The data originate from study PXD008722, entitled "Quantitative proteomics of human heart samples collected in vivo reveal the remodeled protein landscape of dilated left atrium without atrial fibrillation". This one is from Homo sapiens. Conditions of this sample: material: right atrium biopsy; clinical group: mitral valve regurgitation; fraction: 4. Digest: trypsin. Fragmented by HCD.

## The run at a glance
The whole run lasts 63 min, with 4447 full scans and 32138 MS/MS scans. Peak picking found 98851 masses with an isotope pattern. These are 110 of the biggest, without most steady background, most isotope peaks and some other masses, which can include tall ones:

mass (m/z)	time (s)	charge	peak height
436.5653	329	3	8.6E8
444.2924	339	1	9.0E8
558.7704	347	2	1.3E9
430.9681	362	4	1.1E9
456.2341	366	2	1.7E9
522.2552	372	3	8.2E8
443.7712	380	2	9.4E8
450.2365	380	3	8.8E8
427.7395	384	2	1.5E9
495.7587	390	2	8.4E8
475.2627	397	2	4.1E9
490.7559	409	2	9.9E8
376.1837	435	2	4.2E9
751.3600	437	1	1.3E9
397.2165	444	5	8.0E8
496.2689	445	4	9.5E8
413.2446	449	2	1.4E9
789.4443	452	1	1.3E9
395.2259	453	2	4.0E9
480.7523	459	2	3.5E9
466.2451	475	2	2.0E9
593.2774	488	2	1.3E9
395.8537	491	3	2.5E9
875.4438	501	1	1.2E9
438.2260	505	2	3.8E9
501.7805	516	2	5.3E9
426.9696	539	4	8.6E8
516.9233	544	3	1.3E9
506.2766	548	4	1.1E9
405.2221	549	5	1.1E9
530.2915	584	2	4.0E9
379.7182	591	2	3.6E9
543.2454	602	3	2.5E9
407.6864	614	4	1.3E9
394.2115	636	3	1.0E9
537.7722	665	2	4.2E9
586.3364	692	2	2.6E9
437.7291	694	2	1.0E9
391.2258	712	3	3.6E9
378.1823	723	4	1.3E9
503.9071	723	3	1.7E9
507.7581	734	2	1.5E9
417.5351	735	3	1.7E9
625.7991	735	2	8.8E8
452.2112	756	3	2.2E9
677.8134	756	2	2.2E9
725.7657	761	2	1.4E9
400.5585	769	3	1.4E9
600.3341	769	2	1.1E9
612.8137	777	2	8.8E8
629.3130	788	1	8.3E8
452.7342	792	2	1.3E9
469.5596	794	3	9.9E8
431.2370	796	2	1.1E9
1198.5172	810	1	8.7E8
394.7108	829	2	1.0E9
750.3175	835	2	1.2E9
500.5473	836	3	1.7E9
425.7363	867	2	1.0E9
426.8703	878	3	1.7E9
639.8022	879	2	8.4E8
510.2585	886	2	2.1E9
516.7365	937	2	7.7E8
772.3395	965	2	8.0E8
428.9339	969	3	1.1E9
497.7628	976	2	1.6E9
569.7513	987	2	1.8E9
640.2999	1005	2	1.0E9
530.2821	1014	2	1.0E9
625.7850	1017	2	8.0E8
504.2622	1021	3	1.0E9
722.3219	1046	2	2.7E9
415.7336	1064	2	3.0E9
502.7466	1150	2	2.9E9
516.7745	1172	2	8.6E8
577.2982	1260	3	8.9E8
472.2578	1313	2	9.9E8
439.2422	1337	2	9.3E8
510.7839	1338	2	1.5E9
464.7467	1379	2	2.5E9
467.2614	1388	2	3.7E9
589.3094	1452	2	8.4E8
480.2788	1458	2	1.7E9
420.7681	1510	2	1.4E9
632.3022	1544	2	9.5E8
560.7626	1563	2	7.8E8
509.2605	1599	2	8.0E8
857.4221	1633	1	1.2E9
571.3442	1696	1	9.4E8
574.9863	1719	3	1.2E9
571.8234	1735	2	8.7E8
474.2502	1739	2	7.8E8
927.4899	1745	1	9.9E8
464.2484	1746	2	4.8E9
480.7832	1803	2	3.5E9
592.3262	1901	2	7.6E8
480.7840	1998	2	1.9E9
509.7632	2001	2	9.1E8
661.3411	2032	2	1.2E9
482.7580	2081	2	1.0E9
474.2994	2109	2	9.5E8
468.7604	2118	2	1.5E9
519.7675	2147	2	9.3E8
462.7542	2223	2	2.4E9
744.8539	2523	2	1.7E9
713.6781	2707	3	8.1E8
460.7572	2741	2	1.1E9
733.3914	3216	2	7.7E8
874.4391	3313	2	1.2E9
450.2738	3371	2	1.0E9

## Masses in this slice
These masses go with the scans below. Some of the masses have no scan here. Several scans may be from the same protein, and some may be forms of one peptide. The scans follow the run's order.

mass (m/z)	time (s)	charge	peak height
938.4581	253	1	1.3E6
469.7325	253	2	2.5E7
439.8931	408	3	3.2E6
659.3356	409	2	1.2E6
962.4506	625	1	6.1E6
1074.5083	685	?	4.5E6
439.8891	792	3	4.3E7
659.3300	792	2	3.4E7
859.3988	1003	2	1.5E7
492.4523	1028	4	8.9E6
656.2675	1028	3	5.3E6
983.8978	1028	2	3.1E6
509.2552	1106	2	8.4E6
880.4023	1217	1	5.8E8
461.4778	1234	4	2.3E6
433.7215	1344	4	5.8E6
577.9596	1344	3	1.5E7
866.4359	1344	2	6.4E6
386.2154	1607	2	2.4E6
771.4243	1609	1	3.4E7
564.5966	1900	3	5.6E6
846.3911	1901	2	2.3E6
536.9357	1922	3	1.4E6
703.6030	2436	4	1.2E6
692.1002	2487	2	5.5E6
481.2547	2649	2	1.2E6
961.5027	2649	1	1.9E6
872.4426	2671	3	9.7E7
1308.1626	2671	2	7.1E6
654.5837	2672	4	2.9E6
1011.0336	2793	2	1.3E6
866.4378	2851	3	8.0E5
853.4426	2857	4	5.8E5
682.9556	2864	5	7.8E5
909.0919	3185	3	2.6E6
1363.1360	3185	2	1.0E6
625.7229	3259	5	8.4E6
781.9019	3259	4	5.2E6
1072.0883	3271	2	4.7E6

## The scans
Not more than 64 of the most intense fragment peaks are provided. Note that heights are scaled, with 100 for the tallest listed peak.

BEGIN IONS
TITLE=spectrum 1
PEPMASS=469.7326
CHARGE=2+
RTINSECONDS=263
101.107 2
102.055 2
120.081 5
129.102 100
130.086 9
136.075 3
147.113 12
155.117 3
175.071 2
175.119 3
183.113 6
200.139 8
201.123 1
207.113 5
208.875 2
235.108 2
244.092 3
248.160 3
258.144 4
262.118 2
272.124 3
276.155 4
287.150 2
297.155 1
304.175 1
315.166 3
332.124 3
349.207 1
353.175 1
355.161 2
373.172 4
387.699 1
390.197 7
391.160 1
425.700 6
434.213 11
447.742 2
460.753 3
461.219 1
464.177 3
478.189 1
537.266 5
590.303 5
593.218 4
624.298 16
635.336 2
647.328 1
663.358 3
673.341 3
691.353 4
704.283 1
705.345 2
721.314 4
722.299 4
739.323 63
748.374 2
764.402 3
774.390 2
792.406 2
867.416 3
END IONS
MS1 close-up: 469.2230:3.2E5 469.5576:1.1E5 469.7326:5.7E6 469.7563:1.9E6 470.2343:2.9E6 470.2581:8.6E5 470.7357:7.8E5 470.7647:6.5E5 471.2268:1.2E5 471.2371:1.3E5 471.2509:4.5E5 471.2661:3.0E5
Likeliest peptide: AKDSFNEK
ID confidence: very strong
Source protein: Reticulon-4 (RTN4, Q9NQC3)
Fragment matches:
ion	m/z
y1-H2O+	129.102
y6+	739.323
y5+	624.298
y1+	147.113
y7++	434.213
y1-NH3+	130.086
b2+	200.139
y3+	390.197
y7-NH3++	425.700
b2-NH3+	183.113
immonium F	120.081
y4+	537.266
int. SF-CO	207.113
y6-NH3+	722.299
y6-H2O+	721.314
y2+	276.155
y3-NH3+	373.172
y2-H2O+	258.144
b3+	315.166
y7+	867.416
int. NE	244.092
int. DSFN	464.177
int. FN	262.118
immonium K	101.107
int. SF	235.108
immonium E	102.055
int. SFNE	478.189
b3-H2O+	297.155
precursor-NH3++	461.219
int. FNE	391.160
Likely interfering peptide: FRTGQTTK, charge 2, m/z 469.76; its peaks: y2+ 248.160, b2+ 304.175, y3+ 349.207, b5+ 590.303, y6+ 635.336, b6+ 691.353

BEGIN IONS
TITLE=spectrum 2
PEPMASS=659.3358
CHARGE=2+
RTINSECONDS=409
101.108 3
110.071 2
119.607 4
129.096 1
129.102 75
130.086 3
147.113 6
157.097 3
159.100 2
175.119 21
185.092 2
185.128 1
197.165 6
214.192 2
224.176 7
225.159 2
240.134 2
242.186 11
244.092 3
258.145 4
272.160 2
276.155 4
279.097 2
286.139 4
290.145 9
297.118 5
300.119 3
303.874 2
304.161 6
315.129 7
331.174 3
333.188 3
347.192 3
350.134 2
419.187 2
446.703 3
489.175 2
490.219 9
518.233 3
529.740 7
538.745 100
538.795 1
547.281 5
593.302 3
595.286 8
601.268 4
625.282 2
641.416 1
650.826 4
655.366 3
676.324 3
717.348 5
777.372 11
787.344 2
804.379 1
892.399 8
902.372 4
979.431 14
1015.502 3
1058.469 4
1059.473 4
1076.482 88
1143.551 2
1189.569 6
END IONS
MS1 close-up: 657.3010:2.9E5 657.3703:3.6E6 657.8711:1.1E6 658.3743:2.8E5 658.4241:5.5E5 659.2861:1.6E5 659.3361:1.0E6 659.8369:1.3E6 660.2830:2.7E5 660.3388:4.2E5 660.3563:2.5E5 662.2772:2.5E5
Likeliest peptide: KLPSDTEKEDR
ID confidence: very strong
Source protein: Reticulon-4 (RTN4, Q9NQC3)
Fragment matches:
ion	m/z
y9++	538.745
y9+	1076.482
y1+	175.119
y8+	979.431
b2+	242.186
y6+	777.372
y8++	490.219
y2+	290.145
y10++	595.286
y7+	892.399
y9-H2O++	529.740
b2-H2O+	224.176
y10+	1189.569
y4+	547.281
int. EK	258.145
y9-H2O+ M+1	1059.473
y9-H2O+	1058.469
precursor-NH3++	650.826
int. PSD	300.119
y7++	446.703
y5+	676.324
int. PS-CO	157.097
a1+	101.108
b2-NH3+	225.159
b10+	1143.551
int. PS	185.092
int. EK-H2O	240.134
y3+	419.187
a2+	214.192

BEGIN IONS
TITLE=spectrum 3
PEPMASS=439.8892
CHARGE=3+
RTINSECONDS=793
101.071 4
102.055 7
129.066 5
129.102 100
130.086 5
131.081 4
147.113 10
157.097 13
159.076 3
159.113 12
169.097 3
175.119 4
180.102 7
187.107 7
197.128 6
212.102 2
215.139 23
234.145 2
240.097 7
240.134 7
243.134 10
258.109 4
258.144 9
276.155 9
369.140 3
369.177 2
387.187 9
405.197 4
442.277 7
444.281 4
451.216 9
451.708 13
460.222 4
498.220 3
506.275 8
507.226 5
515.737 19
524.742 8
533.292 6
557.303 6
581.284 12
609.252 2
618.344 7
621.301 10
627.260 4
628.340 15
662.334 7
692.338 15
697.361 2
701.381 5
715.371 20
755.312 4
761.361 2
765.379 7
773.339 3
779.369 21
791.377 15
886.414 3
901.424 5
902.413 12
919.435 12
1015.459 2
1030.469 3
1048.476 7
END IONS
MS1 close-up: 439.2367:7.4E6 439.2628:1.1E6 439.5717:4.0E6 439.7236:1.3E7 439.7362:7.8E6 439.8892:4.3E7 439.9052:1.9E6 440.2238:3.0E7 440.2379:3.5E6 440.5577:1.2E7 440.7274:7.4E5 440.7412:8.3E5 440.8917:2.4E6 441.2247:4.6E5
Likeliest peptide: GVLEQEEKEEK
ID confidence: very strong
Source protein: Calmegin (CLGN, O14967)
Fragment matches:
ion	m/z
a2+	129.102
int. LE-CO	215.139
y8-H2O++	515.737
y6+	791.377
y7-NH3++	451.708
b2+	157.097
y7+	919.435
y7-NH3+	902.413
y9++	581.284
int. LE	243.134
y1+	147.113
y2-H2O+	258.144
y7-H2O++	451.216
y3-H2O+	387.187
y2+	276.155
y8++	524.742
y5+	662.334
y8+	1048.476
int. EQ-H2O	240.097
immonium E	102.055
y4+	533.292
y1-NH3+	130.086
y7-H2O+	901.424
int. EQ	258.109
y7++	460.222
immonium Q	101.071
y3+	405.197
y8-H2O+	1030.469

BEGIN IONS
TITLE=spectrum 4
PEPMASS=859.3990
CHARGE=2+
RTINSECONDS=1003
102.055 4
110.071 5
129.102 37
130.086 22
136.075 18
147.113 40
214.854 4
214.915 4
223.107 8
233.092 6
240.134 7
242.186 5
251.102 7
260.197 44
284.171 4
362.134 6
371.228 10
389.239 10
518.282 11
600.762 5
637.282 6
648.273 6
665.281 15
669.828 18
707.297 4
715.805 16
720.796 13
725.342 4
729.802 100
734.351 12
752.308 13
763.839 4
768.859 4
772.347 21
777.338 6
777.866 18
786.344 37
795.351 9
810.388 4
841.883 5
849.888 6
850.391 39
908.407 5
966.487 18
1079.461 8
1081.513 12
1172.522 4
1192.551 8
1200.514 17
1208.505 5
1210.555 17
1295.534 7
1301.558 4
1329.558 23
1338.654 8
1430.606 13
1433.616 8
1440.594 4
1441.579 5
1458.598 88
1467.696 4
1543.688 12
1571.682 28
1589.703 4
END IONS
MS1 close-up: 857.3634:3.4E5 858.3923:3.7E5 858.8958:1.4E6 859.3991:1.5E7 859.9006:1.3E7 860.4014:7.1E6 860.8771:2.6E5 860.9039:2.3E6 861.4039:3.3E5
Likeliest peptide: not identified

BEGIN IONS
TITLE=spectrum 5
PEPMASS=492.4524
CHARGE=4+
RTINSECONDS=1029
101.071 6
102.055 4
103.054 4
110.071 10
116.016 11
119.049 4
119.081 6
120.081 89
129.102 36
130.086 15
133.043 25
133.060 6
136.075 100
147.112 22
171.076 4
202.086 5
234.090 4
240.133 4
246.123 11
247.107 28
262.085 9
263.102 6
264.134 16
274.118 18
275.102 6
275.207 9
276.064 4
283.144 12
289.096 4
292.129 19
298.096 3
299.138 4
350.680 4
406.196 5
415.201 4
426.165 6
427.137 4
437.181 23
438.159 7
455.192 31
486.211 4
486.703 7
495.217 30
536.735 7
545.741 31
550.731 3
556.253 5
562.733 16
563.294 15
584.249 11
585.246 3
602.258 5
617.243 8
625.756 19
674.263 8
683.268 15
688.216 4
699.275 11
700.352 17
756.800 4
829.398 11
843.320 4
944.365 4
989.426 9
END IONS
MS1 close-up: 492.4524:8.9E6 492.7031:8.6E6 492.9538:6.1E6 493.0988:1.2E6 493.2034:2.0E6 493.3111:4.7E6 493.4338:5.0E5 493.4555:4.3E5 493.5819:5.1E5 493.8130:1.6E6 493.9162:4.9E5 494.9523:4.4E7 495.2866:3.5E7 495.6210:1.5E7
Likeliest peptide: QYYFDC(+57.02)TC(+57.02)EHC(+57.02)QKK
ID confidence: very strong
Source protein: Histone-lysine N-methyltransferase SMYD1 (SMYD1, Q8NB12)
Fragment matches:
ion	m/z
immonium Y	136.075
immonium F	120.081
y1-H2O+	129.102
b3+	455.192
y8++	545.741
y7++	495.217
immonium C(cam)	133.043
b3-H2O+	437.181
y1+	147.112
y9++	625.756
b2+	292.129
b2-H2O+	274.118
y5+	700.352
a2+	264.134
y4+	563.294
y1-NH3+	130.086
y10++	683.268
b4-H2O+	584.249
b5-H2O+	699.275
y6+	829.398
immonium H	110.071
y7+	989.426
y2+	275.207
int. C(+57.02)T	262.085
y10-H2O++	674.263
y9-NH3++	617.243
y7-NH3++	486.703
y8-H2O++	536.735
b2-NH3+	275.102
a1+	101.071
int. FD	263.102
int. YFD	426.165
b4+	602.258
y6-H2O++	406.196
int. C(+57.02)T-CO	234.090
y7-H2O++	486.211
y11++	756.800
y5++	350.680
immonium E	102.055
int. C(+57.02)Q	289.096
y6++	415.201
int. C(+57.02)EH	427.137
int. DC(+57.02)	276.064
int. HC(+57.02)	298.096

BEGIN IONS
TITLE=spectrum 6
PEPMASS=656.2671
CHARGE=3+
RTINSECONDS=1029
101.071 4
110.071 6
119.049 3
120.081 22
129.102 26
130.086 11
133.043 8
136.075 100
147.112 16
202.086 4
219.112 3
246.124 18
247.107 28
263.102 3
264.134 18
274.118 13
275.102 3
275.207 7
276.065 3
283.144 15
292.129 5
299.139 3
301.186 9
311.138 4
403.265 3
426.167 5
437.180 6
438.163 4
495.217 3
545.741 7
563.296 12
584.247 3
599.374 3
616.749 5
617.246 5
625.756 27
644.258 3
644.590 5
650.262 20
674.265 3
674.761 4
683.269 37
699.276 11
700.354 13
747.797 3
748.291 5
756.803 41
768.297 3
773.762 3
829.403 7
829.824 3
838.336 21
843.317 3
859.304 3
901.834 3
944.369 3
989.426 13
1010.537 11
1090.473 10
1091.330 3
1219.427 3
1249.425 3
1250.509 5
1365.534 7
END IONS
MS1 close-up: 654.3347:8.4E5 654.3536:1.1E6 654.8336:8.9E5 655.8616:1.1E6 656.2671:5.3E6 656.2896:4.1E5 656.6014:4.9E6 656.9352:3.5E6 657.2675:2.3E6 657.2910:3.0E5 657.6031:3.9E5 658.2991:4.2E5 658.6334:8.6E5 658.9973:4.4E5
Same neutral mass as scan 5, at another charge and at about the same time. Recurring here: scan 5's y5+, y6+, y7+, y7++, y8++, y9++, y10++ and y11++.
Likeliest peptide: QYYFDC(+57.02)TC(+57.02)EHC(+57.02)QKK
ID confidence: very strong
Source protein: Histone-lysine N-methyltransferase SMYD1 (SMYD1, Q8NB12)
Fragment matches:
ion	m/z
immonium Y	136.075
y11++	756.803
y10++	683.269
y9++	625.756
y1-H2O+	129.102
immonium F	120.081
y12++	838.336
precursor-H2O+++	650.262
a2+	264.134
y1+	147.112
int. YF-CO	283.144
y7+	989.426
b2-H2O+	274.118
y5+	700.354
y4+	563.296
b5-H2O+	699.276
y1-NH3+	130.086
y8+	1090.473
immonium C(cam)	133.043
y2+	275.207
y8++	545.741
y6+	829.403
y10+	1365.534
b3-H2O+	437.180
immonium H	110.071
int. YFD	426.167
y9-NH3++	617.246
b2+	292.129
y11-NH3++	748.291
y9+	1250.509
y9-H2O++	616.749
a1+	101.071
int. YF	311.138
b3-NH3+	438.163
y10-NH3++	674.761
int. FD	263.102
y3+	403.265
b6-H2O+	859.304
b13-H2O++	901.834
y12-NH3++	829.824
y7++	495.217
y11-H2O++	747.797
b9-H2O+	1249.425
b4-H2O+	584.247
b2-NH3+	275.102
int. DC(+57.02)	276.065
b11-H2O++	773.762
y10-H2O++	674.265

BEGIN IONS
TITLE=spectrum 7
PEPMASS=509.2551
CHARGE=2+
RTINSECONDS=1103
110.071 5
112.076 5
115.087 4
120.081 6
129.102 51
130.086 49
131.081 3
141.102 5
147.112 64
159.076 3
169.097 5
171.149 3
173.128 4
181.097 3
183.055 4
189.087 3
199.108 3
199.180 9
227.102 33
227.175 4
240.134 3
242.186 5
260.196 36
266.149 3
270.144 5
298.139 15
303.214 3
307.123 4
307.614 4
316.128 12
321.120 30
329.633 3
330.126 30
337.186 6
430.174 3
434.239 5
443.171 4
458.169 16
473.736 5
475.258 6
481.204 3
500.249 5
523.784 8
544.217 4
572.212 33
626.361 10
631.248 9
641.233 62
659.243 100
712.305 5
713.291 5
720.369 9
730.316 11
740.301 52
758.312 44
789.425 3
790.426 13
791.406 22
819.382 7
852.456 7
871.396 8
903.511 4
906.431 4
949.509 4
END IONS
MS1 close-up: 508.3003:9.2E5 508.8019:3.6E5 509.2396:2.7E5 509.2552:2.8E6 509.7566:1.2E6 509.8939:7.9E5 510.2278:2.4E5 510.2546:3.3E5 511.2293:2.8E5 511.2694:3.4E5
Likeliest peptide: not identified

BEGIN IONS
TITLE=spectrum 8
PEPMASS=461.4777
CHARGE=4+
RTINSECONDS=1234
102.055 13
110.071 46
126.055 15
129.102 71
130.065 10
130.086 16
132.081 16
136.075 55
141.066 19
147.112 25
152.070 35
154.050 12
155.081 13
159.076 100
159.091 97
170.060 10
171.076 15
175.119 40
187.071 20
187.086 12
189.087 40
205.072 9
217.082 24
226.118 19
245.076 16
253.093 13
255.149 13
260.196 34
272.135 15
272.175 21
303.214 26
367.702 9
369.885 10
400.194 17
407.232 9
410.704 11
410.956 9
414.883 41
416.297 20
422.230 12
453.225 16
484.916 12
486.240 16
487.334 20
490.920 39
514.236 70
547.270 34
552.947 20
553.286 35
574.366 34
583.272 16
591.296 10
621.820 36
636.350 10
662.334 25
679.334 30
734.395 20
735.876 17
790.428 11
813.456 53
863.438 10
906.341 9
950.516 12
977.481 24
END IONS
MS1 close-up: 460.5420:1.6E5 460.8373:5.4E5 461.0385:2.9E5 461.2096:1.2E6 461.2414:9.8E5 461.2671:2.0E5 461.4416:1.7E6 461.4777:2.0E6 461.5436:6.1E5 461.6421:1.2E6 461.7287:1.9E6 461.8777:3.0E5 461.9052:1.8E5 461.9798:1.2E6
Likeliest peptide: DAWLN(+0.98)HKNEC(+57.02)SAIKR
ID confidence: very strong
Source protein: Histone-lysine N-methyltransferase SMYD1 (SMYD1, Q8NB12)
Fragment matches:
ion	m/z
a2+	159.076
immonium W	159.091
b13+++	514.236
immonium H	110.071
y10+++	414.883
y1+	175.119
y12+++	490.920
y10++	621.820
y9++	553.286
y5+	574.366
y11++	679.334
y2+	303.214
y8+	977.481
y13+++	552.947
y3+	416.297
y4+	487.334
y6+	734.395
b2+	187.071
y12++	735.876
y11+++	453.225
int. N(+0.98)H	253.093
immonium E	102.055
y7+	863.438
y6++	367.702

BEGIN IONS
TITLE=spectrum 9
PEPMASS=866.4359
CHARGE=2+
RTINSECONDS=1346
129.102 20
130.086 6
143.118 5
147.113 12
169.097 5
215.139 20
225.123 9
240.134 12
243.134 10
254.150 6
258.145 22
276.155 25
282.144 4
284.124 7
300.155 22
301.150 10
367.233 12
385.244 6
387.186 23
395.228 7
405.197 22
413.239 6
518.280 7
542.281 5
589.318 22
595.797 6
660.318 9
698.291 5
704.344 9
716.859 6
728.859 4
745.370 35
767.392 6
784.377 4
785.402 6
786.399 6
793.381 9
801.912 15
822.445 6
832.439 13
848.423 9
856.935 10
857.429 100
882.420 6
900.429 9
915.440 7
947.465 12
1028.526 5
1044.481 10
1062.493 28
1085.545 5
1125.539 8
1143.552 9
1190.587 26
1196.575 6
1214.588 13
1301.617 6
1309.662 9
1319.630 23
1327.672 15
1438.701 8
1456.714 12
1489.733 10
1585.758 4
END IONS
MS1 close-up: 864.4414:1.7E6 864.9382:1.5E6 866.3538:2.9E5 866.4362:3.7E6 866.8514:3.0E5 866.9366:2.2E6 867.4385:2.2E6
Likeliest peptide: ELGLEKDDKDAIEEK
ID confidence: very strong
Source protein: Lon protease homolog, mitochondrial (LONP1, P36776)
Fragment matches:
ion	m/z
precursor-H2O++	857.429
y13++	745.370
y9+	1062.493
y10+	1190.587
y2+	276.155
y3-H2O+	387.186
y11+	1319.630
b3+	300.155
y3+	405.197
y5+	589.318
y2-H2O+	258.145
a2+	215.139
y1-H2O+	129.102
b12+	1327.672
y14++	801.912
y7+	832.439
b11+	1214.588
y8+	947.465
b13+	1456.714
y1+	147.113
y9-H2O+	1044.481
b2+	243.134
y13+	1489.733
b10+	1143.552
b12-H2O+	1309.662
y6+	704.344
b2-H2O+	225.123
b8+	900.429
y11++	660.318
b14++	793.381
b10-H2O+	1125.539
b13-H2O+	1438.701
y4+	518.280
b4-H2O+	395.228
y12++	716.859
a4+	385.244
y11-H2O+	1301.617
y10++	595.797
b7+	785.402
b11-H2O+	1196.575
y1-NH3+	130.086
b8-H2O+	882.420
b4+	413.239
b7-H2O+	767.392
b5+	542.281
b9+	1028.526
b14-H2O++	784.377
b3-H2O+	282.144
b14+	1585.758
b13++	728.859

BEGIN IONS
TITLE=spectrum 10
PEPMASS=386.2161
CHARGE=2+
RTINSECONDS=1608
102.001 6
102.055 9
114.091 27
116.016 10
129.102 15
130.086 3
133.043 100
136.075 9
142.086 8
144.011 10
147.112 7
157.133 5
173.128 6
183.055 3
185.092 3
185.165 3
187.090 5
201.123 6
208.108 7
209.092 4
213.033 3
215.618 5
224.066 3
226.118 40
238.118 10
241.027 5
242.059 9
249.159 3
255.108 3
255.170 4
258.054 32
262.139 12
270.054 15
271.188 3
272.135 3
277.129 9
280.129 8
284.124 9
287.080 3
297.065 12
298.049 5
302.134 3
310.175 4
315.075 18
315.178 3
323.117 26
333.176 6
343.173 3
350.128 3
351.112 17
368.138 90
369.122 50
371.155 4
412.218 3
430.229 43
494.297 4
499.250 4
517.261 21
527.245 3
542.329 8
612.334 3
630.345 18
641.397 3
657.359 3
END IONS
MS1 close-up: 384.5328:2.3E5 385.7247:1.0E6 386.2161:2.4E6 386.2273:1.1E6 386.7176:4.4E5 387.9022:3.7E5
Likeliest peptide: (+42.01)-VLSPADK
ID confidence: very strong
Source protein: Hemoglobin subunit alpha (HBA1, P69905) (or a close relative)
Fragment matches:
ion	m/z
y4+	430.229
a1+	114.091
y5+	517.261
y6+	630.345
y1-H2O+	129.102
y2+	262.139
int. PAD	284.124
b1+	142.086
y1+	147.112
y3+	333.176
y4++	215.618
int. SPAD	371.155
b2+	255.170
y5-H2O+	499.250
y1-NH3+	130.086
y4-H2O+	412.218
y6-H2O+	612.334

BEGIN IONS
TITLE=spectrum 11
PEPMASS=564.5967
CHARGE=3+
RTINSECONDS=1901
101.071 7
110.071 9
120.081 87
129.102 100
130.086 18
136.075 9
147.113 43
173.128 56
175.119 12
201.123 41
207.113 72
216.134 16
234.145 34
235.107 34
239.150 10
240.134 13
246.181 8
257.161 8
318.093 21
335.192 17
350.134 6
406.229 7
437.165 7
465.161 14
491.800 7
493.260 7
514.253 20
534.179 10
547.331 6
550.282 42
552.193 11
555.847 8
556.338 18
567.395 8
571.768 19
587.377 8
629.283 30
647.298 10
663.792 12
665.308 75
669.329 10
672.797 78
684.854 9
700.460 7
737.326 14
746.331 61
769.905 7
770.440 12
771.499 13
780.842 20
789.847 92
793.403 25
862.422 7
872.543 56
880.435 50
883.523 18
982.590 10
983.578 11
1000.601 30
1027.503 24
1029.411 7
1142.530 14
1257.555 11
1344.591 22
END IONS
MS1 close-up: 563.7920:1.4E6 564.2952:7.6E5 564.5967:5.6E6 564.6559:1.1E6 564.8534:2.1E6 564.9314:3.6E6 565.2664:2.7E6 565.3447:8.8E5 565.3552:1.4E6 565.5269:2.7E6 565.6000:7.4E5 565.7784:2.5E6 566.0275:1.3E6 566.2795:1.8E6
Likeliest peptide: ISFSDDFSKN(+0.98)GSATSK
ID confidence: very strong
Source protein: Reticulon-4 (RTN4, Q9NQC3)
Fragment matches:
ion	m/z
y1-H2O+	129.102
y15++	789.847
immonium F	120.081
y13++	672.797
y7+	665.308
int. SF-CO	207.113
y14++	746.331
a2+	173.128
y9+	880.435
y1+	147.113
y6+	550.282
b2+	201.123
y2+	234.145
int. SF	235.107
y12++	629.283
y8+	793.403
y10+	1027.503
y13+	1344.591
int. SDD	318.093
y10++	514.253
y15-H2O++	780.842
y11++	571.768
y1-NH3+	130.086
y3+	335.192
y2-H2O+	216.134
int. FSDD	465.161
y14-H2O++	737.326
y11+	1142.530
y13-H2O++	663.792
y12+	1257.555
y7-H2O+	647.298
y5+	493.260
y4+	406.229
y9-H2O+	862.422
int. SFSD	437.165
int. FSD	350.134

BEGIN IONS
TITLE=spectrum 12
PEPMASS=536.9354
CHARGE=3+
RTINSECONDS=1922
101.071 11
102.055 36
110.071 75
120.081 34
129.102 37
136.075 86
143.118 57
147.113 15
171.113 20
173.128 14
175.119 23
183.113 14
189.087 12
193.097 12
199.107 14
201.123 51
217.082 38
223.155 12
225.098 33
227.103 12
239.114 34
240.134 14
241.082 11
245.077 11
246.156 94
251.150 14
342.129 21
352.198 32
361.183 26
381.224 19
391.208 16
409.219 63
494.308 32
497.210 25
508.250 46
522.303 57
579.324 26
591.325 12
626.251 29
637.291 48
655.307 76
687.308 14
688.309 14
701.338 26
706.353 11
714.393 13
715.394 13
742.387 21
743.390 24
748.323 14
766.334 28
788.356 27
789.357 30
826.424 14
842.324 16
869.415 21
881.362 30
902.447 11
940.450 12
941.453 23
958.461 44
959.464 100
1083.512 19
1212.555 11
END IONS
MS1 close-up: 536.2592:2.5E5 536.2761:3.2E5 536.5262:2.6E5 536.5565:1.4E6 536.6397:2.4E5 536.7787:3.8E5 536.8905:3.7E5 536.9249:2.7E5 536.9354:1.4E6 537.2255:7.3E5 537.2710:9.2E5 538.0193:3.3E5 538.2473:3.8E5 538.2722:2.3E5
Likeliest peptide: ISVPEDVYDKGC(+57.02)VK
ID confidence: very strong
Source protein: Acetyl-CoA carboxylase 2 (ACACB, O00763)
Fragment matches:
ion	m/z
immonium Y	136.075
y11++	655.307
b2+	201.123
y1-H2O+	129.102
immonium E	102.055
y7+	869.415
y9+	1083.512
y1+	147.113
a2+	173.128
b2-H2O+	183.113
y5+	591.325
y10+	1212.555
y6+	706.353

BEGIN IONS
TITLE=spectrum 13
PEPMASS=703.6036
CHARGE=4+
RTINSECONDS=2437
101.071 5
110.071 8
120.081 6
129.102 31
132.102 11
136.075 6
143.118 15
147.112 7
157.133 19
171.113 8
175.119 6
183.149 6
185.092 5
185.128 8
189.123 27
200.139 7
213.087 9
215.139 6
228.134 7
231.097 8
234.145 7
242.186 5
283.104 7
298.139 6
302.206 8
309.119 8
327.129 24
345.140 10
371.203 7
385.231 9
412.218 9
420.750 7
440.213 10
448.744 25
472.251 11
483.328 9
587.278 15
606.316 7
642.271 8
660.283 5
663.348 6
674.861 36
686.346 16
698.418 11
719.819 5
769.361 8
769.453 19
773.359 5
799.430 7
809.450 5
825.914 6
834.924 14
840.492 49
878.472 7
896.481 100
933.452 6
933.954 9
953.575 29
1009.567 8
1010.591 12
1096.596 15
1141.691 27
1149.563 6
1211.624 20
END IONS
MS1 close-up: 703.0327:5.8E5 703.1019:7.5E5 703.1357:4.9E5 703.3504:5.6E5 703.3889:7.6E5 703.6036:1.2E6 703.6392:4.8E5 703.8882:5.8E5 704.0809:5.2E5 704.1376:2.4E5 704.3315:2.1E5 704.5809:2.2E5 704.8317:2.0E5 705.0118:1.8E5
Likeliest peptide: unassigned

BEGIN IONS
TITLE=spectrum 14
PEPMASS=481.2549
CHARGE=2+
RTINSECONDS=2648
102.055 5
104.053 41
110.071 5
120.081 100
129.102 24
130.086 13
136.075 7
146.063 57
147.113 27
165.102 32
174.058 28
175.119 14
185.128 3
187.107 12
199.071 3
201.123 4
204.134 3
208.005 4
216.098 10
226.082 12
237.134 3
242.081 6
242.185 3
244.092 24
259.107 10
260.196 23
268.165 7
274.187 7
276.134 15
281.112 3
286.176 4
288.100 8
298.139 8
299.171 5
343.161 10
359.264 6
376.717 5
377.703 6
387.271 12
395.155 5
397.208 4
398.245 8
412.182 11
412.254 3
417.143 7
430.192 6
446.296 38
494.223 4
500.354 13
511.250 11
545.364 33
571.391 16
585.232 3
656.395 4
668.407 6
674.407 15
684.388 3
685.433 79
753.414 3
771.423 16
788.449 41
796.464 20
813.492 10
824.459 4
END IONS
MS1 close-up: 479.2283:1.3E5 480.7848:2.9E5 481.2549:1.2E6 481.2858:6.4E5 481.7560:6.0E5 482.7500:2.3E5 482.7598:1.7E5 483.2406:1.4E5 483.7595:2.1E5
Likeliest peptide: (+42.01)-MNEVSVIK
ID confidence: very strong
Source protein: RAC-beta serine/threonine-protein kinase (AKT2, P31751)
Fragment matches:
ion	m/z
a1+	146.063
immonium M	104.053
y7+	788.449
y4+	446.296
y5+	545.364
b1+	174.058
y1+	147.113
y1-H2O+	129.102
y2+	260.196
y7-NH3+	771.423
y6+	674.407
y1-NH3+	130.086
int. NEV	343.161
b2+	288.100
b3+	417.143
int. VSV-H2O	268.165
y3+	359.264
int. NEVS	430.192
immonium E	102.055
int. VSV	286.176
y6-H2O+	656.395
y2-H2O+	242.185
b5-H2O+	585.232
Likely interfering peptide: FQNALLVR, charge 2, m/z 480.79; its peaks: y1+ 175.119, y2+ 274.187, b2+ 276.134, y3+ 387.271, y4+ 500.354, y5+ 571.391, y6+ 685.433, y7+ 813.492

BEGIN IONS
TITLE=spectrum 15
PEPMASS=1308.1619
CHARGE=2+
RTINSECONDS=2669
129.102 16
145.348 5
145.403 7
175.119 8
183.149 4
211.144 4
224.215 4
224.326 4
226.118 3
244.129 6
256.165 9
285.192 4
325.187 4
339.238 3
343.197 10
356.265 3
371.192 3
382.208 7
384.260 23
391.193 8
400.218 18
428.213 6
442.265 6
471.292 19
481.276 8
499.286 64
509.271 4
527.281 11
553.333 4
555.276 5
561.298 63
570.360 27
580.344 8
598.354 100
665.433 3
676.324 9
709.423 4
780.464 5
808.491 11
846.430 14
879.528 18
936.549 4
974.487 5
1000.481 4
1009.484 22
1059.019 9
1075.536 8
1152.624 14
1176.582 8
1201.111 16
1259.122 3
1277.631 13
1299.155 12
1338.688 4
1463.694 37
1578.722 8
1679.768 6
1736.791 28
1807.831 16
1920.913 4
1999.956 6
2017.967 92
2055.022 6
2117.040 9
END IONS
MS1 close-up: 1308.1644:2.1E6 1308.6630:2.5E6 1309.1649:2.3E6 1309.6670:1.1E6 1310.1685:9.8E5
Likeliest peptide: VDKGVVPLAGTDGETTTQGLDGLSER
ID confidence: very strong
Source protein: Fructose-bisphosphate aldolase C (ALDOC, P09972)
Fragment matches:
ion	m/z
b6+	598.354
y20+	2017.967
b5+	499.286
y5+	561.298
y14+	1463.694
y17+	1736.791
a6+	570.360
int. KGVV	384.260
y20++	1009.484
a5+	471.292
b9+	879.528
b4+	400.218
y24++	1201.111
y18+	1807.831
y8+	846.430
b12+	1152.624
y12+	1277.631
precursor-H2O++	1299.155
b8+	808.491
b3+	343.197
y21+	2117.040
y21++	1059.019
y6+	676.324
int. GVV	256.165
b6-H2O+	580.344
y3+	391.193
y10+	1075.536
y15+	1578.722
y1+	175.119
b5-H2O+	481.276
y11+	1176.582
b4-H2O+	382.208
int. DK	244.129
y20-H2O+	1999.956
y16+	1679.768
b21+	2055.022
int. PLAGTD	555.276
y9+	974.487
b3-H2O+	325.187
y19+	1920.913
y20-H2O++	1000.481
int. KGV	285.192
b14+	1338.688
int. PL-CO	183.149
b10+	936.549
int. PL	211.144

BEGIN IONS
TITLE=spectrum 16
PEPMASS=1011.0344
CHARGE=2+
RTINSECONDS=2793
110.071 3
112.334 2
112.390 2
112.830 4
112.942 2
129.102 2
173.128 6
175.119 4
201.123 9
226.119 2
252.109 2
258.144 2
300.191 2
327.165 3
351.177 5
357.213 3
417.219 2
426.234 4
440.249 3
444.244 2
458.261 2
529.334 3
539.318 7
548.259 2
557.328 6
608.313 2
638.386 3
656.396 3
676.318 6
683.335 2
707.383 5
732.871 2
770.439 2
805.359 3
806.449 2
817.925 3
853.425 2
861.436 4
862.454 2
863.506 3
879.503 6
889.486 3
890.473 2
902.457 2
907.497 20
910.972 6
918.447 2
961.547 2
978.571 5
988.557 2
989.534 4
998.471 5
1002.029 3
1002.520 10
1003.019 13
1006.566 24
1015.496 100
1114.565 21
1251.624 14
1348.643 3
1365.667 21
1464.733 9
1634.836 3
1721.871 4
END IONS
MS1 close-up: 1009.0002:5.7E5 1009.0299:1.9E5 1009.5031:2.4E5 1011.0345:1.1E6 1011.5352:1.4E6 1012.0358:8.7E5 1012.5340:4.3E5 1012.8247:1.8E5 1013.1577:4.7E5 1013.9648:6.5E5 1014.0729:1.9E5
Likeliest peptide: TVVSGLVNHVPLEQMQNR
ID confidence: very strong
Source protein: Aminoacyl tRNA synthase complex-interacting multifunctional protein 1 (AIMP1, Q12904)
Fragment matches:
ion	m/z
y8+	1015.496
b10+	1006.566
y9+	1114.565
y11+	1365.667
b9+	907.497
y10+	1251.624
precursor-NH3++ M+1	1003.019
precursor-NH3++	1002.520
y12+	1464.733
b2+	201.123
b6-H2O+	539.318
a9+	879.503
y16++	910.972
b6+	557.328
y5+	676.318
a2+	173.128
a10+	978.571
int. VNH	351.177
y8-NH3+	998.471
b10-NH3+	989.534
y15++	861.436
y15+	1721.871
b5-H2O+	426.234
y1+	175.119
b7+	656.396
y11-NH3+	1348.643
y6+	805.359
precursor-H2O++	1002.029
y14+	1634.836
y14++	817.925
immonium H	110.071
a6+	529.334
int. VSGL	357.213
b7-H2O+	638.386
b9-H2O+	889.486
int. SGL	258.144
b8+	770.439
b3+	300.191
b5+	444.244
int. NH	252.109
y4+	548.259
y16-NH3++	902.457
y11++	683.335
b10-H2O+	988.557
b9-NH3+	890.473
y12++	732.871
y3+	417.219
y7+	918.447

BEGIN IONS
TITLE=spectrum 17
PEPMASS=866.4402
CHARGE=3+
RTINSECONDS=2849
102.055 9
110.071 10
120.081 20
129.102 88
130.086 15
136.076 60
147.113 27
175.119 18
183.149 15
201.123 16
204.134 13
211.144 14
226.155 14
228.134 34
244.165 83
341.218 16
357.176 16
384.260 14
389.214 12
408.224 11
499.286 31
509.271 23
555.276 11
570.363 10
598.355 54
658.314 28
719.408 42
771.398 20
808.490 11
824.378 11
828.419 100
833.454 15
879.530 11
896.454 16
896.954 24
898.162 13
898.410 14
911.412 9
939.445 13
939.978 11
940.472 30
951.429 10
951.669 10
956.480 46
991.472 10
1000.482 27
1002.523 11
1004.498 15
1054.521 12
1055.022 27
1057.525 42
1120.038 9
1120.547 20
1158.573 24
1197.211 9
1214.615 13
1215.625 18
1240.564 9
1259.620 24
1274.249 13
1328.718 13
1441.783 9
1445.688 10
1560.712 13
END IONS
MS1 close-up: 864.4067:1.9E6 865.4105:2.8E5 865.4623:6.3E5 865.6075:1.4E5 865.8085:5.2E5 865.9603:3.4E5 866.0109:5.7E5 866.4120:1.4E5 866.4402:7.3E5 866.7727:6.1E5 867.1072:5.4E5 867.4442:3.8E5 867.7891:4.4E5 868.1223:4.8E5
Relative to scan 15, the neutral mass is about 18.01 Da lighter. Recurring here: that scan's b5+, b6+, b8+, b9+ and y1+. Moved by the same mass: scan 15's y6+ to 658.314, y8+ to 828.419, y9+ to 956.480, y10+ to 1057.525, y11+ to 1158.573.
Likeliest peptide: VDKGVVPLAGTDGETTTQGLD(-18.01)GLSER
ID confidence: weak
Close rivals: VDKGVVPLAGTDGETTTQGLDGLS(-18.01)ER - very weak; VDKGVVPLAGTDGETTTQGLDGLSE(-18.01)R - very weak
These differ only in where the modification sits.
Source protein: Fructose-bisphosphate aldolase C (ALDOC, P09972)
Fragment matches (first sequence):
ion	m/z
y8+	828.419
b6+	598.355
y9+	956.480
y10+	1057.525
b5+	499.286
y6+	658.314
y20++	1000.482
y11+	1158.573
y12+	1259.620
y7+	771.398
y1+	175.119
int. KGVV	384.260
y15+	1560.712
y9-NH3+	939.445
b8+	808.490
int. PLAGTD	555.276
b9+	879.530
y14+	1445.688
a6+	570.363
y20-H2O++	991.472
immonium E	102.055

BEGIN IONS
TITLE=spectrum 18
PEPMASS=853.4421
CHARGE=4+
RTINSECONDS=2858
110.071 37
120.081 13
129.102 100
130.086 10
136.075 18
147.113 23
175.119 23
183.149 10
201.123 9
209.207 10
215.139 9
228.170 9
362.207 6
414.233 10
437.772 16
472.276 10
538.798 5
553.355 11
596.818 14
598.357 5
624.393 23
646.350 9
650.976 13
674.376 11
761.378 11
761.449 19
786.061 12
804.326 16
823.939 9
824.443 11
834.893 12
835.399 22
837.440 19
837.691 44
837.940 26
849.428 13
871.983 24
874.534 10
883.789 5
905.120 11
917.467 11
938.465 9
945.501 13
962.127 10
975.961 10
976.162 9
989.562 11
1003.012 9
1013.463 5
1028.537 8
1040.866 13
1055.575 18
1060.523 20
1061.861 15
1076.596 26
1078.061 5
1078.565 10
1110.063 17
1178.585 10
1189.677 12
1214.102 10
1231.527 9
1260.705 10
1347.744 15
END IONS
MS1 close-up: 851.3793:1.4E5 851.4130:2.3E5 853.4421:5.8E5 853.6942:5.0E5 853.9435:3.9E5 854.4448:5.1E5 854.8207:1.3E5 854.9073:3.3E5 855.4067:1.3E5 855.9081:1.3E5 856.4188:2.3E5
Likeliest peptide: KVADALTN(+0.98)AVAHVDDM(+15.99)PNALSALSDLHAHKLR
ID confidence: strong
Source protein: Hemoglobin subunit alpha (HBA1, P69905) (or a close relative)
Fragment matches:
ion	m/z
precursor-CH4SO++++ M+1	837.691
immonium H	110.071
precursor-CH4SO++++ M+2	837.940
y9+	1076.596
y16++	871.983
y5+	624.393
y1+	175.119
b16++ M+1	835.399
y19++	1060.523
precursor-CH4SO++++	837.440
y6+	761.449
b11+	1055.575
y20++	1110.063
y7++	437.772
y12+	1347.744
y30+++	1061.861
b12++	596.818
b19+++	650.976
y17++	945.501
y10+	1189.677
b16++	834.893
y21+++	786.061
y12++	674.376
y8+	989.562
b15++	761.378
y4+	553.355
y7+	874.534
y20-CH4SO++ M+1	1078.565
b4+	414.233
y21++	1178.585
y22++	1214.102
b19++	975.961
y11+	1260.705
y26+++	938.465
y18++	1003.012
y27+++	976.162
b2+	228.170
b13++	646.350
int. LT	215.139
int. LS	201.123
y9++	538.798
y20-CH4SO++	1078.061
b6+	598.357

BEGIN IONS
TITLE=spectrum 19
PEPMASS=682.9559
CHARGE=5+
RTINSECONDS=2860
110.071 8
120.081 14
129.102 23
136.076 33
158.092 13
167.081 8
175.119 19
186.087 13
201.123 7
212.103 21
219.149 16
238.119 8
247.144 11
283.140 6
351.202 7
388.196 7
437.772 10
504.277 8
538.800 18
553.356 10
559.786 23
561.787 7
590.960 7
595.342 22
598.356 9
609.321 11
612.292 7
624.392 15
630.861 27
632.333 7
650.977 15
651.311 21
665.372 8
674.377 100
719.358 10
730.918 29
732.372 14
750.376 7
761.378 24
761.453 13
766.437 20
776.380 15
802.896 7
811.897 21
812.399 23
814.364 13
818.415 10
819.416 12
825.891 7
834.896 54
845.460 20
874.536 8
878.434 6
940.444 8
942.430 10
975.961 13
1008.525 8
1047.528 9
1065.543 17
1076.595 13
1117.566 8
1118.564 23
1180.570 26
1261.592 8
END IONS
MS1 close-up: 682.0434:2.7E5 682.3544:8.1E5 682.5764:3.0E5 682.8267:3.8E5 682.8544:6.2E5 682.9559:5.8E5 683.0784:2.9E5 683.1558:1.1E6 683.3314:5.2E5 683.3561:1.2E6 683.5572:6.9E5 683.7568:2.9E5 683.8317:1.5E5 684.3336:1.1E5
The same neutral mass as scan 18, at another charge and at about the same time. The peaks in common include that scan's y4+, y5+, y6+, y7+, y7++, y9+, y9++ and y12++.
Likeliest peptide: KVADALTN(+0.98)AVAHVDDM(+15.99)PNALSALSDLHAHKLR
ID confidence: moderate
Source protein: Hemoglobin subunit alpha (HBA1, P69905) (or a close relative), if the peptide is right
Fragment matches:
ion	m/z
y12++	674.377
b16++	834.896
y13++	730.918
y11++	630.861
b15++	761.378
y10++	595.342
b19+++ M+1	651.311
int. PN	212.103
y14++	766.437
y1+	175.119
y9++	538.800
y5+	624.392
b19+++	650.977
y6+	761.453
y9+	1076.595
b19++	975.961
y1-NH3+	158.092
int. NA	186.087
y7++	437.772
y4+	553.356
b6+	598.356
y12-H2O++	665.372
immonium H	110.071
b18++	940.444
y7+	874.536
b16-H2O++	825.891
int. LS	201.123
int. PNA	283.140

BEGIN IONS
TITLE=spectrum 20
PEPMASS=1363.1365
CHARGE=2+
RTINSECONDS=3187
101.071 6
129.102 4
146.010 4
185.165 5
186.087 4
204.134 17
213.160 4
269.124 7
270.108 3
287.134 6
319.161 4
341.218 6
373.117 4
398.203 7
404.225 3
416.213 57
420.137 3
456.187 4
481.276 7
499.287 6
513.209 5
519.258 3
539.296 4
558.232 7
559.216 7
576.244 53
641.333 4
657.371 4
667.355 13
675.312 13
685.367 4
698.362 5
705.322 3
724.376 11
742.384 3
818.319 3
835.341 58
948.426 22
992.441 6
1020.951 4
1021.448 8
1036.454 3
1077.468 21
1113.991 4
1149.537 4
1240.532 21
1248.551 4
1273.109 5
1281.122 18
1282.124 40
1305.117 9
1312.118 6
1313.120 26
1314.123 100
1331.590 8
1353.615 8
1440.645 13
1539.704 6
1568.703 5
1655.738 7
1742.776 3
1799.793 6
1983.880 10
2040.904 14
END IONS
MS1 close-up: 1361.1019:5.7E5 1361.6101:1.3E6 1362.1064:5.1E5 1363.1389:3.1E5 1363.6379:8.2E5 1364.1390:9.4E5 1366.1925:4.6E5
Likeliest peptide: LVQGTWGPSGSSQSLYEIC(+57.02)VC(+57.02)PDGK
ID confidence: very strong
Source protein: Gamma-sarcoglycan (SGCG, Q13326)
Fragment matches:
ion	m/z
y7+	835.341
y4+	416.213
y5+	576.244
y8+	948.426
y10+	1240.532
y9+	1077.468
y2+	204.134
y19+	2040.904
b6-H2O+	667.355
y6+	675.312
y12+	1440.645
b7-H2O+	724.376
y18+	1983.880
y19++ M+1	1021.448
y11+	1353.615
b5-H2O+	481.276
y5-H2O+	558.232
int. QGT-H2O	269.124
y14+	1655.738
y5-NH3+	559.216
y4-H2O+	398.203
b5+	499.287
y16+	1799.793
immonium Q	101.071
y18++	992.441
b3+	341.218
int. QGT	287.134
a2+	185.165
y13+	1568.703
b2+	213.160
y23-NH3++	1248.551
y1-H2O+	129.102
y19++	1020.951
a6+	657.371
y3+	319.161
y20++	1113.991
int. C(+57.02)PD	373.117
int. QG	186.087
b6+	685.367
int. C(+57.02)VC(+57.02)	420.137
y15+	1742.776
y7-NH3+	818.319
int. PDG	270.108
b7+	742.384

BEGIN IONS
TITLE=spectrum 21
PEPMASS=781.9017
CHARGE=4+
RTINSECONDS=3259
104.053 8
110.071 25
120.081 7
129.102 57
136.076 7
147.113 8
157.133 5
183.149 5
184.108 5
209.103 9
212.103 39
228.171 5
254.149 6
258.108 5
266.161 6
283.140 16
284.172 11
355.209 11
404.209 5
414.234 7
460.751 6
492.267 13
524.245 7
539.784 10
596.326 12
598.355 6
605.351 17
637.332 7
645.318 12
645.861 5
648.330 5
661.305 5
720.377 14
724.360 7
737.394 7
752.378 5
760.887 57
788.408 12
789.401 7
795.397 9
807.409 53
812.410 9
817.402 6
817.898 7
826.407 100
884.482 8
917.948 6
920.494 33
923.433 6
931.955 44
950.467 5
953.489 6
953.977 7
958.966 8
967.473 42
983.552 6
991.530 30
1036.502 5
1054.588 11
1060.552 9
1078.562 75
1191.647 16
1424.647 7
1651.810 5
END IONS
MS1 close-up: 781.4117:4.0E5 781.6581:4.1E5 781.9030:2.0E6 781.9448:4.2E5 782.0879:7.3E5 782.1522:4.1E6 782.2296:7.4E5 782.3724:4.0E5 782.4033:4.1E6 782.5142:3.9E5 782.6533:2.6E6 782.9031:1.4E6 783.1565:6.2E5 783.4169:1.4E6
Compared with scan 18, the neutral mass is about 286.16 Da lighter. Recurring here: that scan's b2+, b4+ and b6+.
Likeliest peptide: KVADALTNAVAHVDDMPNALSALSDLHAHK
ID confidence: very strong
Source protein: Hemoglobin subunit alpha (HBA1, P69905) (or a close relative)
Fragment matches:
ion	m/z
b16++	826.407
y10+	1078.562
y1-H2O+	129.102
b15++	760.887
y7+	807.409
b18++	931.955
b19++	967.473
int. PN	212.103
y8+	920.494
y9+	991.530
immonium H	110.071
y5+	605.351
int. PNA	283.140
b12+	1191.647
y6+	720.377
y4+	492.267
b19+++	645.318
b12++	596.326
b11+	1054.588
y3+	355.209
y2+	284.172
y10++	539.784
int. AH	209.103
y10-H2O+	1060.552
b19-NH3++	958.966
y1+	147.113
immonium M	104.053
b9+	884.482
b16-NH3++	817.898
y7-H2O+	789.401
y14++	737.394
b4+	414.234
b10+	983.552
y2-H2O+	266.161
b6+	598.355
y8++	460.751
b16-H2O++	817.402
y17++	917.948
y7++	404.209
int. ADA	258.108
b2+	228.171
b13++	645.861
int. PN-CO	184.108
b16+	1651.810
b15-NH3++	752.378

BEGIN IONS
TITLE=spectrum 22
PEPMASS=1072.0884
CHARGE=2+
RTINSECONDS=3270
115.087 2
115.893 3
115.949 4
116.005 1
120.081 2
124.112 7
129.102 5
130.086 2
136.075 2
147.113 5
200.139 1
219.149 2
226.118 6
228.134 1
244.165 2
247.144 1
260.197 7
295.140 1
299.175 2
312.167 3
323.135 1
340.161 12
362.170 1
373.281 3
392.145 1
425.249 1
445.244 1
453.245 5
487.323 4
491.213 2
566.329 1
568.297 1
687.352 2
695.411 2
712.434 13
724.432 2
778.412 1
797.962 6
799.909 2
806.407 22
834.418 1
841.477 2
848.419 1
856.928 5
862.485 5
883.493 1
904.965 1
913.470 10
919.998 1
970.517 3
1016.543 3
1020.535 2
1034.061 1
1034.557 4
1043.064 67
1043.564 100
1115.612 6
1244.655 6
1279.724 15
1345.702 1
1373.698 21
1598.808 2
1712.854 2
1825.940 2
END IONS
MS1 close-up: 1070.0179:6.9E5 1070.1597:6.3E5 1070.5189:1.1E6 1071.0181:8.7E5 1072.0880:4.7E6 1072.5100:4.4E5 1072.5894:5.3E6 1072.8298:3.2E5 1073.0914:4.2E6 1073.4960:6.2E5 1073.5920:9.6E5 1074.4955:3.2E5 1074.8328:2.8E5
Likeliest peptide: no confident match

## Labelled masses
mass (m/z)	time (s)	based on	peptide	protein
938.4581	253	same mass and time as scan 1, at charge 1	AKDSFNEK	RTN4
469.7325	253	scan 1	AKDSFNEK	RTN4
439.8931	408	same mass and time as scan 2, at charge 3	KLPSDTEKEDR	RTN4
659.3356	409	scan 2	KLPSDTEKEDR	RTN4
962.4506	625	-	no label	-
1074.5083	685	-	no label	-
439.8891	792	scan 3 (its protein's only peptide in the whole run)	GVLEQEEKEEK	CLGN (rests on one peptide)
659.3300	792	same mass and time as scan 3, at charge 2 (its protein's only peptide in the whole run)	GVLEQEEKEEK	CLGN (rests on one peptide)
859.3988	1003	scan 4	no label	-
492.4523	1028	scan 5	QYYFDC(+57.02)TC(+57.02)EHC(+57.02)QKK	SMYD1
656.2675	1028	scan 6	QYYFDC(+57.02)TC(+57.02)EHC(+57.02)QKK	SMYD1
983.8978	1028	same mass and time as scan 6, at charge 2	QYYFDC(+57.02)TC(+57.02)EHC(+57.02)QKK	SMYD1
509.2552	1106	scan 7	no label	-
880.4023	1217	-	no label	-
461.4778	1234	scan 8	DAWLN(+0.98)HKNEC(+57.02)SAIKR	SMYD1
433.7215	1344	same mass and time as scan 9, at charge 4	ELGLEKDDKDAIEEK	LONP1
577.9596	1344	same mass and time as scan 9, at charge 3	ELGLEKDDKDAIEEK	LONP1
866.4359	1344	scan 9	ELGLEKDDKDAIEEK	LONP1
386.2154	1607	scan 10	(+42.01)-VLSPADK	HBA1 (or a close relative)
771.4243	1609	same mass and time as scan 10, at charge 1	(+42.01)-VLSPADK	HBA1 (or a close relative)
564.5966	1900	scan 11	ISFSDDFSKN(+0.98)GSATSK	RTN4
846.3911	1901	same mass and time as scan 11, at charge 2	ISFSDDFSKN(+0.98)GSATSK	RTN4
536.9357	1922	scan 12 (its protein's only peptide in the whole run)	ISVPEDVYDKGC(+57.02)VK	ACACB (rests on one peptide)
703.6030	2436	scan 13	no label	-
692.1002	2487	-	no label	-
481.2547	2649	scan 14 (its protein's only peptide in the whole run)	(+42.01)-MNEVSVIK	AKT2 (rests on one peptide)
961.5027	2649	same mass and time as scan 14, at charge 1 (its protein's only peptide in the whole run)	(+42.01)-MNEVSVIK	AKT2 (rests on one peptide)
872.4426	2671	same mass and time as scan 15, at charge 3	VDKGVVPLAGTDGETTTQGLDGLSER	ALDOC
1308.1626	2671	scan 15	VDKGVVPLAGTDGETTTQGLDGLSER	ALDOC
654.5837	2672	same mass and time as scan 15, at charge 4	VDKGVVPLAGTDGETTTQGLDGLSER	ALDOC
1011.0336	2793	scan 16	TVVSGLVNHVPLEQMQNR	AIMP1
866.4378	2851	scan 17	VDKGVVPLAGTDGETTTQGLD(-18.01)GLSER (site uncertain)	ALDOC
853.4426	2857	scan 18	KVADALTN(+0.98)AVAHVDDM(+15.99)PNALSALSDLHAHKLR	HBA1 (or a close relative)
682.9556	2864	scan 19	KVADALTN(+0.98)AVAHVDDM(+15.99)PNALSALSDLHAHKLR (uncertain)	HBA1 (or a close relative), if the peptide is right
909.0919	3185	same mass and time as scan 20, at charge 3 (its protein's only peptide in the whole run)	LVQGTWGPSGSSQSLYEIC(+57.02)VC(+57.02)PDGK	SGCG (rests on one peptide)
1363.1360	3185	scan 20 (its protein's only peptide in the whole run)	LVQGTWGPSGSSQSLYEIC(+57.02)VC(+57.02)PDGK	SGCG (rests on one peptide)
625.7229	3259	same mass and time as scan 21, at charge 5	KVADALTNAVAHVDDMPNALSALSDLHAHK	HBA1 (or a close relative)
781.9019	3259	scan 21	KVADALTNAVAHVDDMPNALSALSDLHAHK	HBA1 (or a close relative)
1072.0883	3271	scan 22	no label	-

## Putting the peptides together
- Scans 1, 2 and 11: 3 peptides of Reticulon-4 (RTN4, Q9NQC3). These scans cover residues 365-372, 932-947 and 980-990 of its 1192 residues.
- Scans 5, 6 and 8: 2 peptides of Histone-lysine N-methyltransferase SMYD1 (SMYD1, Q8NB12). These scans cover residues 81-95 and 269-282 of its 490 residues.
- Scans 10, 18 and 21: 3 peptides of Hemoglobin subunit alpha (HBA1, P69905). These scans cover residues 2-8 and 62-93 of its 142 residues. Scan 19 may belong here too.